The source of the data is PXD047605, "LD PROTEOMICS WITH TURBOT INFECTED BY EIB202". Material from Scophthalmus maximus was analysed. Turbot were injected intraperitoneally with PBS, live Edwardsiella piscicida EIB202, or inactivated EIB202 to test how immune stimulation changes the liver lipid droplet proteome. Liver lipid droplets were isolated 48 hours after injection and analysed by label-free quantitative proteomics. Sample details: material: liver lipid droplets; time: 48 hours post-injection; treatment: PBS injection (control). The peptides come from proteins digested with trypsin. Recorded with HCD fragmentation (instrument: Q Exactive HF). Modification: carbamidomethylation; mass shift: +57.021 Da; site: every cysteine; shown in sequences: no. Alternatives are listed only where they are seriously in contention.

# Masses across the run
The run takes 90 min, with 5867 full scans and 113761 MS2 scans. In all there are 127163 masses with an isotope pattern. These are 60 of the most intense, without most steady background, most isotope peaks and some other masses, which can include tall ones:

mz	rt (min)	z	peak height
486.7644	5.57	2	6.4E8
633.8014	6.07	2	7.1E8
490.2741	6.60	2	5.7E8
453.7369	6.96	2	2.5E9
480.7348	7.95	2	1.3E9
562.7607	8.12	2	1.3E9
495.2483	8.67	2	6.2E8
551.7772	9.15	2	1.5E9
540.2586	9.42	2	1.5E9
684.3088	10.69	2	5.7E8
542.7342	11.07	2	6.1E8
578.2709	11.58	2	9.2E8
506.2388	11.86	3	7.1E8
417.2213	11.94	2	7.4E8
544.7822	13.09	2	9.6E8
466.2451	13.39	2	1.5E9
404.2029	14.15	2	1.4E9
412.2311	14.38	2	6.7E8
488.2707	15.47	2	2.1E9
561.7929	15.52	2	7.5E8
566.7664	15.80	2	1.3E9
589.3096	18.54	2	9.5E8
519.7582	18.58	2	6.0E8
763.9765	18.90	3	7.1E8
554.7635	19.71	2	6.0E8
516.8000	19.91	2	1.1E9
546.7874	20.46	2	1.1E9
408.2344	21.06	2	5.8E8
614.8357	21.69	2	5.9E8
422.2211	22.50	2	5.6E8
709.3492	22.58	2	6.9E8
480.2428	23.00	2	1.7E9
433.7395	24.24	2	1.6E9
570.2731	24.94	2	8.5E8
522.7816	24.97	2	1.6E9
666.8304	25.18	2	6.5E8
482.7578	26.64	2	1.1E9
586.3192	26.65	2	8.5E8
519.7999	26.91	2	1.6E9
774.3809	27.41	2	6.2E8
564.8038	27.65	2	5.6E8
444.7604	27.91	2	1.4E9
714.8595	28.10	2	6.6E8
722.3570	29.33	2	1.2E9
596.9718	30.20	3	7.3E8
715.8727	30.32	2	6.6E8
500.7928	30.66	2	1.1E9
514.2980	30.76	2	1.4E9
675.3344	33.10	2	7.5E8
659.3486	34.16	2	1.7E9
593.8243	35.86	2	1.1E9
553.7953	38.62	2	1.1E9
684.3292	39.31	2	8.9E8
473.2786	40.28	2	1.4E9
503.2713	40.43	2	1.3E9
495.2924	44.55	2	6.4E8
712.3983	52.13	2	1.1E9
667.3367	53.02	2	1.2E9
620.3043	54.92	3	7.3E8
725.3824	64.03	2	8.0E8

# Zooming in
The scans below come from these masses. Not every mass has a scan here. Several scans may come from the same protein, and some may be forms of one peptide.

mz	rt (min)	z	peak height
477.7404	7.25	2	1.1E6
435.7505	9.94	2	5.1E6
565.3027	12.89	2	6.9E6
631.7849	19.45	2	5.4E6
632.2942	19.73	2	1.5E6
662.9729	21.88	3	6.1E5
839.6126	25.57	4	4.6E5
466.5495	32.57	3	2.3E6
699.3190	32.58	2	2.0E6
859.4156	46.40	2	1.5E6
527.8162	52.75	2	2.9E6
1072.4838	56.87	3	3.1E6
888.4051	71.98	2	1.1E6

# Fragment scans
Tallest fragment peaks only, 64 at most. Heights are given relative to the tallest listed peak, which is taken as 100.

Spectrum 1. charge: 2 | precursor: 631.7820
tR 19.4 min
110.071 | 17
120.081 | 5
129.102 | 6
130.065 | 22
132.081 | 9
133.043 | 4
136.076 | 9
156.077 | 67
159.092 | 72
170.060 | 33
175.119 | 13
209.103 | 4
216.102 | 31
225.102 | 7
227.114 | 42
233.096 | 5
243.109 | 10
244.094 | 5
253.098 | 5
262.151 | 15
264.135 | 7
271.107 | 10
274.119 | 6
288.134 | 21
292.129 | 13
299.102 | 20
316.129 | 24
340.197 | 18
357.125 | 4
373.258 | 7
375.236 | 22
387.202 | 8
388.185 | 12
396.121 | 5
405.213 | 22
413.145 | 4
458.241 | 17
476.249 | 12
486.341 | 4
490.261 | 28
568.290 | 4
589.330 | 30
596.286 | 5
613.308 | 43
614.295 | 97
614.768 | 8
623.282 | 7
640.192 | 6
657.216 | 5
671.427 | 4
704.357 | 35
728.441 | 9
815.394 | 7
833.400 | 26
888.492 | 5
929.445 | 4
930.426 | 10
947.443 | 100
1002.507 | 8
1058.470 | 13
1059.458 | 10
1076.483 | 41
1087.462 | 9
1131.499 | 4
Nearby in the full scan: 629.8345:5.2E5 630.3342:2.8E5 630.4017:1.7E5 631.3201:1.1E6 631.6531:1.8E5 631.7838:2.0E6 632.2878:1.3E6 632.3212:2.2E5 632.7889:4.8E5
Plausible peptides:
* WENEDVDISR [90%]
Protein: Inactive rhomboid protein (F2P81_010461, A0A6A4SVQ3)
Peak labels: 175.12 = y1 +R, 262.15 = y2 +S, 375.24 = y3 +I, 490.26 = y4 +D, 589.33 = y5 +V, 704.36 = y6 +D, 833.40 = y7 +E, 947.44 = y8 +N, 1076.48 = y9 +E, 316.13 = b2 +WE, 815.39 = y7-H2O, 1058.47 = y9-H2O, 1059.46 = y9-NH3, 413.15 = b3-NH3, 657.22 = b5-NH3, 288.13 = a2, 244.09 = EN internal, 159.09 = W immonium

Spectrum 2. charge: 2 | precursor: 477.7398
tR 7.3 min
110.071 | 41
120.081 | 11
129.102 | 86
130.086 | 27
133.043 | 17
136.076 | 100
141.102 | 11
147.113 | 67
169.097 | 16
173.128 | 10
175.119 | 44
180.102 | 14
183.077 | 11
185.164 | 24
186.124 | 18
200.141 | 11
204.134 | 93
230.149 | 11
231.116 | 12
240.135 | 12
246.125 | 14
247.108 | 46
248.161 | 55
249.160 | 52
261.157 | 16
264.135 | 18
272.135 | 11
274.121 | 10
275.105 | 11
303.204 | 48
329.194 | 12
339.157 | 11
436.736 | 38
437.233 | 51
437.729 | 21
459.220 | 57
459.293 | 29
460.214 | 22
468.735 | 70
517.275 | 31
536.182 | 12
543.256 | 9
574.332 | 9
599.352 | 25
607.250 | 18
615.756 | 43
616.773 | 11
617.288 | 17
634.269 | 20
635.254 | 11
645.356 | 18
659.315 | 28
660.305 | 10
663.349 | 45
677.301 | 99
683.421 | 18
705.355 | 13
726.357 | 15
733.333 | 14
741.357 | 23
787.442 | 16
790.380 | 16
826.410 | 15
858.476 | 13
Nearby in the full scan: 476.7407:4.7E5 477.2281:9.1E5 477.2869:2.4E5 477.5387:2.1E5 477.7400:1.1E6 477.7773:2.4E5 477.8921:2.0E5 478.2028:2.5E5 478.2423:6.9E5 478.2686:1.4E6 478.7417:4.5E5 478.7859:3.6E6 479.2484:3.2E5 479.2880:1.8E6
Plausible peptides:
* QYGM[Oxidation]GVVGK [99%]
Protein: Inactive rhomboid protein (F2P81_010461, A0A6A4SVQ3)
Peak labels: 147.11 = y1 +K, 204.13 = y2 +G, 303.20 = y3 +V, 459.29 = y5 +GV, 230.15 = y5(2+), 663.35 = y7 +GM[Oxidation], 826.41 = y8 +Y, 129.10 = y1-H2O, 130.09 = y1-NH3, 186.12 = y2-H2O, 599.35 = y7-CH4SO, 274.12 = b2-H2O, 275.11 = b2-NH3, 536.18 = b5-NH3, 634.27 = b6-H2O, 635.25 = b6-NH3, 733.33 = b7-H2O, 264.14 = a2, 468.74 = prec-H2O(2+), 136.08 = Y immonium

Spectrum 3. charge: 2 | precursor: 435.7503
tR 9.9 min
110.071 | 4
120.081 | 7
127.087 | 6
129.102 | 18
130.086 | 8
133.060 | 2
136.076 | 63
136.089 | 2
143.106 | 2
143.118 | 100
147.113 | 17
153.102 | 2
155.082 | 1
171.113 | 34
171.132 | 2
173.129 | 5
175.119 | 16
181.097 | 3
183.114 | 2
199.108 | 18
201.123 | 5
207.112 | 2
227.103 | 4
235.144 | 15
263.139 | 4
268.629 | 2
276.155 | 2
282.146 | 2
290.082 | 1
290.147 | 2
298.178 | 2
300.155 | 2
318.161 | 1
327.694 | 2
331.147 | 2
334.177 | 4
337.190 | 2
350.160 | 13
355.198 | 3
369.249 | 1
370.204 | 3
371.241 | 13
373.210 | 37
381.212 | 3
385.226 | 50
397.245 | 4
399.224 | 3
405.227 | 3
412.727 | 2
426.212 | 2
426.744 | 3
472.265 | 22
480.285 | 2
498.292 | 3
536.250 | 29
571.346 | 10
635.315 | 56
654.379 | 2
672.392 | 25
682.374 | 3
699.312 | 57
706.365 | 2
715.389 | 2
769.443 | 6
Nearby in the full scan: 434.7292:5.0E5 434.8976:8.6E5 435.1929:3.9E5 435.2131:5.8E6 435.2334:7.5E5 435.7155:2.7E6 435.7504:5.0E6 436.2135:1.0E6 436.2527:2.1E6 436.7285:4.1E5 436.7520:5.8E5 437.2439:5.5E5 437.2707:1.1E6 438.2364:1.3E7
Plausible peptides:
* TPTVVPEK [99%]
Protein: Inactive rhomboid protein (F2P81_010461, A0A6A4SVQ3)
Peak labels: 147.11 = y1 +K, 276.16 = y2 +E, 373.21 = y3 +P, 571.35 = y5 +VV, 672.39 = y6 +T, 769.44 = y7 +P, 385.23 = y7(2+), 199.11 = b2 +TP, 300.16 = b3 +T, 399.22 = b4 +V, 498.29 = b5 +V, 129.10 = y1-H2O, 130.09 = y1-NH3, 355.20 = y3-H2O, 654.38 = y6-H2O, 327.69 = y6-H2O(2+), 181.10 = b2-H2O, 282.15 = b3-H2O, 381.21 = b4-H2O, 480.29 = b5-H2O, 171.11 = a2, 426.74 = prec-H2O(2+), 298.18 = PTV internal, 397.25 = PTVV internal

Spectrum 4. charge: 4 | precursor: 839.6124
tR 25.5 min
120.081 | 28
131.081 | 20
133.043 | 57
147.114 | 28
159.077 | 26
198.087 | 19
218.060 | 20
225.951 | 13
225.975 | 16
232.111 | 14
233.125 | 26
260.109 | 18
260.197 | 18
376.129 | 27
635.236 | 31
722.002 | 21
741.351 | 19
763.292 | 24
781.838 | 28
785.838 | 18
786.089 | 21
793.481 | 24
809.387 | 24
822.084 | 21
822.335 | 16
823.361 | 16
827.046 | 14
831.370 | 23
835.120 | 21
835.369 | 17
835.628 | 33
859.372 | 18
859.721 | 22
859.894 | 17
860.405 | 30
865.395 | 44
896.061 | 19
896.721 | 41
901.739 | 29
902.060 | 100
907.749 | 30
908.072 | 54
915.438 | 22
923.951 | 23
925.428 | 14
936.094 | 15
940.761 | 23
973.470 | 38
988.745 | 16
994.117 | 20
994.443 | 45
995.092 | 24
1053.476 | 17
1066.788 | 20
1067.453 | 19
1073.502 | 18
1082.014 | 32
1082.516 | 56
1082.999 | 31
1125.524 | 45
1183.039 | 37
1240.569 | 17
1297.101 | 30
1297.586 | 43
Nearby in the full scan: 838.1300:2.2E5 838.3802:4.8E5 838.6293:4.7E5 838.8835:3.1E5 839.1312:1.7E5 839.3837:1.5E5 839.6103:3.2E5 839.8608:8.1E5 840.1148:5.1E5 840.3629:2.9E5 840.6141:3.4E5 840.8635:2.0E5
Plausible peptides:
* ASGCCVQNDNSGCVQTHSSHCSETLATFIK [99%]
Protein: Inactive rhomboid protein (F2P81_010461, A0A6A4SVQ3)
Peak labels: 147.11 = y1 +K, 260.20 = y2 +I, 793.48 = y7, 809.39 = y14(2+), 923.95 = y16(2+) +QT, 973.47 = y17(2+) +V, 1053.48 = y18(2+) +C, 1082.01 = y19(2+) +G, 1125.52 = y20(2+) +S, 827.05 = y22(3+) +DN, 1297.10 = y23(2+) +N, 907.75 = y24(3+) +Q, 940.76 = y25(3+) +V, 994.12 = y26(3+) +C, 785.84 = y27(4+) +C, 159.08 = b2 +AS, 376.13 = b4 +GC, 635.24 = b6 +CV, 763.29 = b7 +Q, 915.44 = y16-NH3(2+), 1073.50 = y19-NH3(2+), 198.09 = b3-H2O, 131.08 = a2, 835.12 = prec-H2O(4+), 835.37 = prec-NH3(4+), 120.08 = F immonium, 133.04 = C(cam) immonium, 786.09 = y27(4+) 13C, 994.44 = y26(3+) 13C, 1082.52 = y19(2+) 13C

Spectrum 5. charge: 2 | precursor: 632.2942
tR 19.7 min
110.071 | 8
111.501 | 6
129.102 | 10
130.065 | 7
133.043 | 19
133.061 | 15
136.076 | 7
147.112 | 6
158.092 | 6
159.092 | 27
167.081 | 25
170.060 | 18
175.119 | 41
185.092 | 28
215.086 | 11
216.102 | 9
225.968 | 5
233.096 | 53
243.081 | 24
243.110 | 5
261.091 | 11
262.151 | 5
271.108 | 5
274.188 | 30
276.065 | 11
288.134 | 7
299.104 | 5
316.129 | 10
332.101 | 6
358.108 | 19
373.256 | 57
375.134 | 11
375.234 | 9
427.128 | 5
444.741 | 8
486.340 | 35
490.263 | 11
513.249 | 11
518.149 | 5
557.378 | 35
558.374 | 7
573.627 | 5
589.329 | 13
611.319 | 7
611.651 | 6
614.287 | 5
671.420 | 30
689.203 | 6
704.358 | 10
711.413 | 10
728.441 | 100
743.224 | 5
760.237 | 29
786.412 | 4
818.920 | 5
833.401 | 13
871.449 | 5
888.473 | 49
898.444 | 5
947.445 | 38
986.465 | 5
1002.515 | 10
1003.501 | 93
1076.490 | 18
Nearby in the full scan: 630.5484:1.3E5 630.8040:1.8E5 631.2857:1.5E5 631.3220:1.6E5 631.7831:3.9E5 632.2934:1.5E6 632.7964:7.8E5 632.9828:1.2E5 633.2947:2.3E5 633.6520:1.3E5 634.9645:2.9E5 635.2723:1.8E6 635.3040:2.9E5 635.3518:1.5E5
Plausible peptides:
* WENEDVDISR isolated at M+1 [90%]
Protein: Inactive rhomboid protein (F2P81_010461, A0A6A4SVQ3)
Peak labels: 175.12 = y1 +R, 262.15 = y2 +S, 375.23 = y3 +I, 490.26 = y4 +D, 589.33 = y5 +V, 704.36 = y6 +D, 833.40 = y7 +E, 947.45 = y8 +N, 1076.49 = y9 +E, 316.13 = b2 +WE, 158.09 = y1-NH3, 288.13 = a2, 159.09 = W immonium

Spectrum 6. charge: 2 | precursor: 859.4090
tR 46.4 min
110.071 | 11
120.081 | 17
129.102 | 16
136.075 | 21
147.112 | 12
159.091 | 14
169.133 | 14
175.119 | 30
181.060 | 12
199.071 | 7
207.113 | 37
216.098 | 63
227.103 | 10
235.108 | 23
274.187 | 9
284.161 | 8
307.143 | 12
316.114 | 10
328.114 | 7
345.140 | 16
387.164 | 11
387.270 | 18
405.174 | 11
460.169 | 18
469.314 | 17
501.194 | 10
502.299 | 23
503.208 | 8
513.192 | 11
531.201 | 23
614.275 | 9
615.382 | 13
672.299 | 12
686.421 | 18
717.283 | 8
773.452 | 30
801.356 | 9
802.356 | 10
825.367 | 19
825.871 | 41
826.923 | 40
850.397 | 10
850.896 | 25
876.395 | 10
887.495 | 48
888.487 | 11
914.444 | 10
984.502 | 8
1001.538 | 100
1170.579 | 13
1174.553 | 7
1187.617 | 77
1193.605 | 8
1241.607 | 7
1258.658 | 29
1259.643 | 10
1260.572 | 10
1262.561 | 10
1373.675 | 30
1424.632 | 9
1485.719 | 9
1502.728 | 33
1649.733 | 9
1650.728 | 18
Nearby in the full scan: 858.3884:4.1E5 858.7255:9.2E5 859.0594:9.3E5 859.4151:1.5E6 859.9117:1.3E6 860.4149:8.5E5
Plausible peptides:
* SQEDAWNNSAIDLVR [99%]
Protein: Inactive rhomboid protein (F2P81_010461, A0A6A4SVQ3)
Peak labels: 175.12 = y1 +R, 274.19 = y2 +V, 387.27 = y3 +L, 502.30 = y4 +D, 615.38 = y5 +I, 686.42 = y6 +A, 773.45 = y7 +S, 887.50 = y8 +N, 1001.54 = y9 +N, 1187.62 = y10 +W, 1258.66 = y11 +A, 1373.68 = y12 +D, 1502.73 = y13 +E, 216.10 = b2 +SQ, 345.14 = b3 +E, 460.17 = b4 +D, 531.20 = b5 +A, 717.28 = b6 +W, 984.50 = y9-NH3, 1170.58 = y10-NH3, 199.07 = b2-NH3, 328.11 = b3-NH3, 513.19 = b5-H2O, 503.21 = a5, 850.40 = prec-H2O(2+), 850.90 = prec-NH3(2+), 316.11 = EDA internal, 387.16 = NNSA internal, 159.09 = W immonium
Looks chimeric with: SFSTLEGTTPEYSCVLEEHVCK [z=3] - 147.11 = y1, 235.11 = b2, 307.14 = y2, 801.36 = y6, 914.44 = y7, 1260.57 = y10, 1649.73 = y13

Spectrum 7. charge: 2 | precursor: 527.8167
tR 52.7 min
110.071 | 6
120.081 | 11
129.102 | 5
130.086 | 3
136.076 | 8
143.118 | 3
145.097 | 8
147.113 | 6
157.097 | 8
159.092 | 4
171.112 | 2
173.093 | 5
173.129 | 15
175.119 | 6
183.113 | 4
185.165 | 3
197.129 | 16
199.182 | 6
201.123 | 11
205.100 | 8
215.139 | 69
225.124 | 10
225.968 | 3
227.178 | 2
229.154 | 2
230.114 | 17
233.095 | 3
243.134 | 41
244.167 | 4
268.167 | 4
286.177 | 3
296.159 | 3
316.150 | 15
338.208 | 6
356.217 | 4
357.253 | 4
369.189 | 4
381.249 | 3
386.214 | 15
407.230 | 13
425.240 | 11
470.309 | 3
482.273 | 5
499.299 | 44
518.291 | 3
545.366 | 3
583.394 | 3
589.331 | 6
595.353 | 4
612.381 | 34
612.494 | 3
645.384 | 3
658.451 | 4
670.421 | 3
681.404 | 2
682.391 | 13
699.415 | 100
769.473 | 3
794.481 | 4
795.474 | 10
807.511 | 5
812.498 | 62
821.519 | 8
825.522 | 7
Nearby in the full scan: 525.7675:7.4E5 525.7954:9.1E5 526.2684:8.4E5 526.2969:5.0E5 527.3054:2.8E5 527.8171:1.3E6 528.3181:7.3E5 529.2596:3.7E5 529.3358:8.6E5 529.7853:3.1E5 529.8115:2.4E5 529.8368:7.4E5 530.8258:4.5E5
Plausible peptides:
* ELLSLLRPN [99%]
Protein: Inactive rhomboid protein (F2P81_010461, A0A6A4SVQ3)
Peak labels: 230.11 = y2 +PN, 386.21 = y3 +R, 499.30 = y4 +L, 612.38 = y5 +L, 699.42 = y6 +S, 812.50 = y7 +L, 243.13 = b2 +EL, 356.22 = b3 +L, 825.52 = b7, 369.19 = y3-NH3, 482.27 = y4-NH3, 595.35 = y5-NH3, 681.40 = y6-H2O, 682.39 = y6-NH3, 794.48 = y7-H2O, 795.47 = y7-NH3, 225.12 = b2-H2O, 338.21 = b3-H2O, 425.24 = b4-H2O, 807.51 = b7-H2O, 215.14 = a2, 173.13 = LS-CO internal, 183.11 = LS-H2O internal, 199.18 = LL-CO internal, 201.12 = LS internal, 227.18 = LL internal, 470.31 = SLLR internal

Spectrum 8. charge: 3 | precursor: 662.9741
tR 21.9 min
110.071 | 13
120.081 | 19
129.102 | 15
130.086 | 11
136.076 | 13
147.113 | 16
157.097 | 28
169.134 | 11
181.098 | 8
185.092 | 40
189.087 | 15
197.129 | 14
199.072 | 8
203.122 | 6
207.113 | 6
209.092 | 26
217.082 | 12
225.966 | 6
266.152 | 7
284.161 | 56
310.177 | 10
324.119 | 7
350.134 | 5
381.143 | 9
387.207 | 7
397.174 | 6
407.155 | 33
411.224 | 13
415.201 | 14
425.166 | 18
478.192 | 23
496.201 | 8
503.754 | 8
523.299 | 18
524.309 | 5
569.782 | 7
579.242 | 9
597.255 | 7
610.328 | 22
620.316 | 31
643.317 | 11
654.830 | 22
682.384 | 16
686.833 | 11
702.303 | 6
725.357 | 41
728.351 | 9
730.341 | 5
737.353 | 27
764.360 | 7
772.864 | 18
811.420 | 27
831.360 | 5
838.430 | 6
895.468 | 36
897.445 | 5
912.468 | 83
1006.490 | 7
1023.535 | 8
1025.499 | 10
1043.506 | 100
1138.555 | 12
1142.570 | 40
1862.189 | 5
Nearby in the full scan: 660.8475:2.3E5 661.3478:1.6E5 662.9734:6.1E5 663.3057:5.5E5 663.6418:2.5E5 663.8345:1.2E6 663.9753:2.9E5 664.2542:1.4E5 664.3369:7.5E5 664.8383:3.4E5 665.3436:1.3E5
Plausible peptides:
* EPDTATSFDQGLDSPAAHK [99%]
Protein: Inactive rhomboid protein (F2P81_010461, A0A6A4SVQ3)
Peak labels: 147.11 = y1 +K, 523.30 = y5, 610.33 = y6 +S, 725.36 = y7 +D, 838.43 = y8 +L, 895.47 = y9 +G, 1023.54 = y10 +Q, 1138.56 = y11 +D, 569.78 = y11(2+), 643.32 = y12(2+) +F, 686.83 = y13(2+) +S, 737.35 = y14(2+) +T, 772.86 = y15(2+) +A, 702.30 = b7, 129.10 = y1-H2O, 130.09 = y1-NH3, 1006.49 = y10-NH3, 503.75 = y10-NH3(2+), 728.35 = y14-H2O(2+), 764.36 = y15-NH3(2+), 209.09 = b2-H2O, 324.12 = b3-H2O, 425.17 = b4-H2O, 496.20 = b5-H2O, 597.26 = b6-H2O, 831.36 = b8-H2O, 350.13 = SFD internal, 478.19 = SFDQ internal, 110.07 = H immonium, 120.08 = F immonium
Looks chimeric with: SPVMTEATVTYK [z=2] - 185.09 = b2, 284.16 = b3, 310.18 = y2, 411.22 = y3, 415.20 = b4, 682.38 = y6, 811.42 = y7, 912.47 = y8, 1043.51 = y9

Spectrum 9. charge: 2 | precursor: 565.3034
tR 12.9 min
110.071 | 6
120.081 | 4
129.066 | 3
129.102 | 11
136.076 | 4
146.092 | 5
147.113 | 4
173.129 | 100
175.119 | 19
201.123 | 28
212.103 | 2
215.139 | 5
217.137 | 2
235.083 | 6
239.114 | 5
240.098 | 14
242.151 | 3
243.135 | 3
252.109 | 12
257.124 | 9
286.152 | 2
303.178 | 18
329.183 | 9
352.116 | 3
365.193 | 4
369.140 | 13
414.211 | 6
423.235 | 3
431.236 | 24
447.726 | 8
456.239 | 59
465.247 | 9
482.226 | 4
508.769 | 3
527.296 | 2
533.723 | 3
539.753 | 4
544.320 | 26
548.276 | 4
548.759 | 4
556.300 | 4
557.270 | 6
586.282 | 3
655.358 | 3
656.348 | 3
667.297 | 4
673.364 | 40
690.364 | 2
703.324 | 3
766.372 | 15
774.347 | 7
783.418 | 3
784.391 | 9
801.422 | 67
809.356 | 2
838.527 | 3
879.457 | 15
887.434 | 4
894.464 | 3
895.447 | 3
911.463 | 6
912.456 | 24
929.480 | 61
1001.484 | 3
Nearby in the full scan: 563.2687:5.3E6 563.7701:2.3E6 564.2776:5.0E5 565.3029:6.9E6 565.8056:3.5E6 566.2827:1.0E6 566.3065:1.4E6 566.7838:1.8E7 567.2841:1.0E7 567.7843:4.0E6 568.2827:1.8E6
Plausible peptides:
* SIQQELQQR [99%]
Protein: Inactive rhomboid protein (F2P81_010461, A0A6A4SVQ3)
Peak labels: 175.12 = y1 +R, 303.18 = y2 +Q, 431.24 = y3 +Q, 544.32 = y4 +L, 673.36 = y5 +E, 801.42 = y6 +Q, 929.48 = y7 +Q, 465.25 = y7(2+), 201.12 = b2 +SI, 329.18 = b3 +Q, 586.28 = b5 +QE, 286.15 = y2-NH3, 414.21 = y3-NH3, 527.30 = y4-NH3, 655.36 = y5-H2O, 783.42 = y6-H2O, 784.39 = y6-NH3, 911.46 = y7-H2O, 912.46 = y7-NH3, 456.24 = y7-H2O(2+), 173.13 = a2, 556.30 = prec-H2O(2+), 215.14 = EL-CO internal, 242.15 = IQ internal, 243.14 = EL internal, 257.12 = QQ internal

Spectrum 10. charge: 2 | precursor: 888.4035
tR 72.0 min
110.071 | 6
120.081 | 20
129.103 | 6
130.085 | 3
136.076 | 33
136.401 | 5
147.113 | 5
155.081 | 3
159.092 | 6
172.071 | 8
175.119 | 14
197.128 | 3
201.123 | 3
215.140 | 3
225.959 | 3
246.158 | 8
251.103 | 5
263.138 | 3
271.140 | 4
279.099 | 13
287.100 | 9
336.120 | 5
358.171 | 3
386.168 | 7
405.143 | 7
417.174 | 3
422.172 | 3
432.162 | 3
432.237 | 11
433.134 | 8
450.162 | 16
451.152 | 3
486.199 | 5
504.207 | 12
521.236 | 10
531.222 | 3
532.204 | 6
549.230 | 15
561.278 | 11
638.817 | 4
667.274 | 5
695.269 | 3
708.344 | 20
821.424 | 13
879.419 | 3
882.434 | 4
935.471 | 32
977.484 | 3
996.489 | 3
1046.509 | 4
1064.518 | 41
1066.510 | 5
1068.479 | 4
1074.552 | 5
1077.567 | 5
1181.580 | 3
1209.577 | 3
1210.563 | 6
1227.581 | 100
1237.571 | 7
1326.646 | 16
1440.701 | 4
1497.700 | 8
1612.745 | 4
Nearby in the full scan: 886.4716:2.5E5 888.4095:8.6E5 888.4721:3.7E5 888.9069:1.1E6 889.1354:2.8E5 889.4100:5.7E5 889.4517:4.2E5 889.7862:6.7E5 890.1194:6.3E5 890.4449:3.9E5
Plausible peptides:
* YDGNVYENLFEWAR [99%]
Protein: Inactive rhomboid protein (F2P81_010461, A0A6A4SVQ3)
Peak labels: 175.12 = y1 +R, 246.16 = y2 +A, 432.24 = y3 +W, 561.28 = y4 +E, 708.34 = y5 +F, 821.42 = y6 +L, 935.47 = y7 +N, 1064.52 = y8 +E, 1227.58 = y9 +Y, 1326.65 = y10 +V, 1440.70 = y11 +N, 1497.70 = y12 +G, 1612.75 = y13 +D, 279.10 = b2 +YD, 336.12 = b3 +G, 450.16 = b4 +N, 549.23 = b5 +V, 1068.48 = b9, 1046.51 = y8-H2O, 1209.58 = y9-H2O, 1210.56 = y9-NH3, 433.13 = b4-NH3, 531.22 = b5-H2O, 532.20 = b5-NH3, 695.27 = b6-NH3, 251.10 = a2, 521.24 = a5, 172.07 = GN internal, 263.14 = VY internal, 271.14 = GNV internal, 287.10 = DGN internal, 386.17 = DGNV internal, 120.08 = F immonium, 136.08 = Y immonium, 159.09 = W immonium

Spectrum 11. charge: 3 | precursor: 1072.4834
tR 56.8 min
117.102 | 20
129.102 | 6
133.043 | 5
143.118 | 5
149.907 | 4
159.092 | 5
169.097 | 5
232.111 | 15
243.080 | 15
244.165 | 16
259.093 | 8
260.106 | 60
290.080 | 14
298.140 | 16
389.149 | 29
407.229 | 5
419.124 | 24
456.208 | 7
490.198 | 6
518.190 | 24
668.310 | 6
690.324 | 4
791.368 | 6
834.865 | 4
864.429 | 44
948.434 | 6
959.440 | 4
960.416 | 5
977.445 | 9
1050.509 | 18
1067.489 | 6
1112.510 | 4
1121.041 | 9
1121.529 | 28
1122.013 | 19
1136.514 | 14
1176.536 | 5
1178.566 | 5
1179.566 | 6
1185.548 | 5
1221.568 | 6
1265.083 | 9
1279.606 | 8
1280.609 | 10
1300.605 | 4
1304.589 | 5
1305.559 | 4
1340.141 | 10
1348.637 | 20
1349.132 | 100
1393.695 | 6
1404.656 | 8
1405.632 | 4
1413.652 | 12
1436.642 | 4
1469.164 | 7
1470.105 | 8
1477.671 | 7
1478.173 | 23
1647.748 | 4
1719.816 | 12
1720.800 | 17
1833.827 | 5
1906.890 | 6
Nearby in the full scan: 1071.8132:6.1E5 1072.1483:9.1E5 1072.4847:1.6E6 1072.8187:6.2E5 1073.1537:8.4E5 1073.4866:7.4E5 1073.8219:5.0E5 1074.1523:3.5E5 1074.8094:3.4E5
Plausible peptides:
* VCEEPASAEPHTWPDDITQ[Deamidated]WPVCTYPK isolated at M+1 [70%]
* VCEEPASAEPHTWPDDITQWPVCTYPK isolated at M+2 [15%]
A deamidated peptide is hard to tell from a heavier isotope of the unmodified one.
Protein: Inactive rhomboid protein (F2P81_010461, A0A6A4SVQ3)
Peak labels for the first candidate: 244.17 = y2 +PK, 407.23 = y3 +Y, 668.31 = y5 +CT, 864.43 = y7 +PV, 1050.51 = y8 +W, 1179.57 = y9 +Q[Deamidated], 1280.61 = y10 +T, 1393.70 = y11 +I, 1720.80 = y14 +PDD, 1906.89 = y15 +W, 1121.53 = y18(2+) +PHT, 1221.57 = y20(2+) +AE, 1265.08 = y21(2+) +S, 1300.61 = y22(2+) +A, 1349.13 = y23(2+) +P, 1413.65 = y24(2+) +E, 1478.17 = y25(2+) +E, 260.11 = b2 +VC, 389.15 = b3 +E, 518.19 = b4 +E, 129.10 = y1-H2O, 1112.51 = y18-H2O(2+), 1340.14 = y23-H2O(2+), 1404.66 = y24-H2O(2+), 1469.16 = y25-H2O(2+), 232.11 = a2, 490.20 = a4, 169.10 = PA internal, 259.09 = EE internal, 290.08 = CE internal, 298.14 = EPA internal, 419.12 = CEE internal, 133.04 = C(cam) immonium, 159.09 = W immonium

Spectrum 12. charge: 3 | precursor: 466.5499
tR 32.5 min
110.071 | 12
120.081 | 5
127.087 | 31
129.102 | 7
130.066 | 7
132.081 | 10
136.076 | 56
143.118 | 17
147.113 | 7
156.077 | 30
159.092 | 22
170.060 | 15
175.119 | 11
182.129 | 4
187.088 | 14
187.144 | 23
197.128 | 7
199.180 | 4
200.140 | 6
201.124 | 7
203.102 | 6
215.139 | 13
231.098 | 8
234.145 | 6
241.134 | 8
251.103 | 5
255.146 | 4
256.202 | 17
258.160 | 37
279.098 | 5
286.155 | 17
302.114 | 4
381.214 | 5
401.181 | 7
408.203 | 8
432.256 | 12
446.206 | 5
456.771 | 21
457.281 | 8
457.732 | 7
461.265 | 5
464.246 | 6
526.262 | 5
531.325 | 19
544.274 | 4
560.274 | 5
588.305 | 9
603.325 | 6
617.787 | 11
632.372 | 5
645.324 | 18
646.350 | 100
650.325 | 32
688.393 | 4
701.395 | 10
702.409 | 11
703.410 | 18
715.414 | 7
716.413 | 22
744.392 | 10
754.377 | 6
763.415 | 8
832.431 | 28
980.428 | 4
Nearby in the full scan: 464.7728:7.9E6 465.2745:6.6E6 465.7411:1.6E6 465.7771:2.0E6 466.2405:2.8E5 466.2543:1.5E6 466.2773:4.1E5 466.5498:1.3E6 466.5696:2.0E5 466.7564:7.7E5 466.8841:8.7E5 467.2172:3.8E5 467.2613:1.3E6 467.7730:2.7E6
Plausible peptides:
* YDIDHDIGDVVH [99%]
Protein: Inactive rhomboid protein (F2P81_010461, A0A6A4SVQ3)
Peak labels: 156.08 = y1 +H, 255.15 = y2 +V, 526.26 = y5 +GDV, 754.38 = y7 +DI, 560.27 = y10(2+) +IDH, 617.79 = y11(2+) +D, 279.10 = b2 +YD, 251.10 = a2, 110.07 = H immonium, 136.08 = Y immonium

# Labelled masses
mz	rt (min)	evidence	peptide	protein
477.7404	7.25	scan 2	QYGM[Oxidation]GVVGK	Inactive rhomboid protein (A0A6A4SVQ3)
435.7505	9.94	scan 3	TPTVVPEK	Inactive rhomboid protein (A0A6A4SVQ3)
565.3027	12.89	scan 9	SIQQELQQR	Inactive rhomboid protein (A0A6A4SVQ3)
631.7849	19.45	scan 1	WENEDVDISR	Inactive rhomboid protein (A0A6A4SVQ3)
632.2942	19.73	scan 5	WENEDVDISR isolated at M+1	Inactive rhomboid protein (A0A6A4SVQ3)
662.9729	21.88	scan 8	EPDTATSFDQGLDSPAAHK	Inactive rhomboid protein (A0A6A4SVQ3)
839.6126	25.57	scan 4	ASGCCVQNDNSGCVQTHSSHCSETLATFIK	Inactive rhomboid protein (A0A6A4SVQ3)
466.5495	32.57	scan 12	YDIDHDIGDVVH	Inactive rhomboid protein (A0A6A4SVQ3)
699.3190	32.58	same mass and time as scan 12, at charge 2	YDIDHDIGDVVH	Inactive rhomboid protein (A0A6A4SVQ3)
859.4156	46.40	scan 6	SQEDAWNNSAIDLVR	Inactive rhomboid protein (A0A6A4SVQ3)
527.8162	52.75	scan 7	ELLSLLRPN	Inactive rhomboid protein (A0A6A4SVQ3)
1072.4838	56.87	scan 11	VCEEPASAEPHTWPDDITQ[Deamidated]WPVCTYPK isolated at M+1 (uncertain)	Inactive rhomboid protein (A0A6A4SVQ3)
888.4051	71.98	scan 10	YDGNVYENLFEWAR	Inactive rhomboid protein (A0A6A4SVQ3)

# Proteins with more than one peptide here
- Scans 1, 2, 3, 4, 5, 6, 7, 8, 9, 10, 11 and 12: 11 peptides of Inactive rhomboid protein (F2P81_010461, A0A6A4SVQ3). These scans cover residues 501-509, 511-525, 594-602, 624-637, 907-925, 1086-1093, 1117-1125, 1245-1284, 1296-1322 and 1590-1601 of its 1601 residues.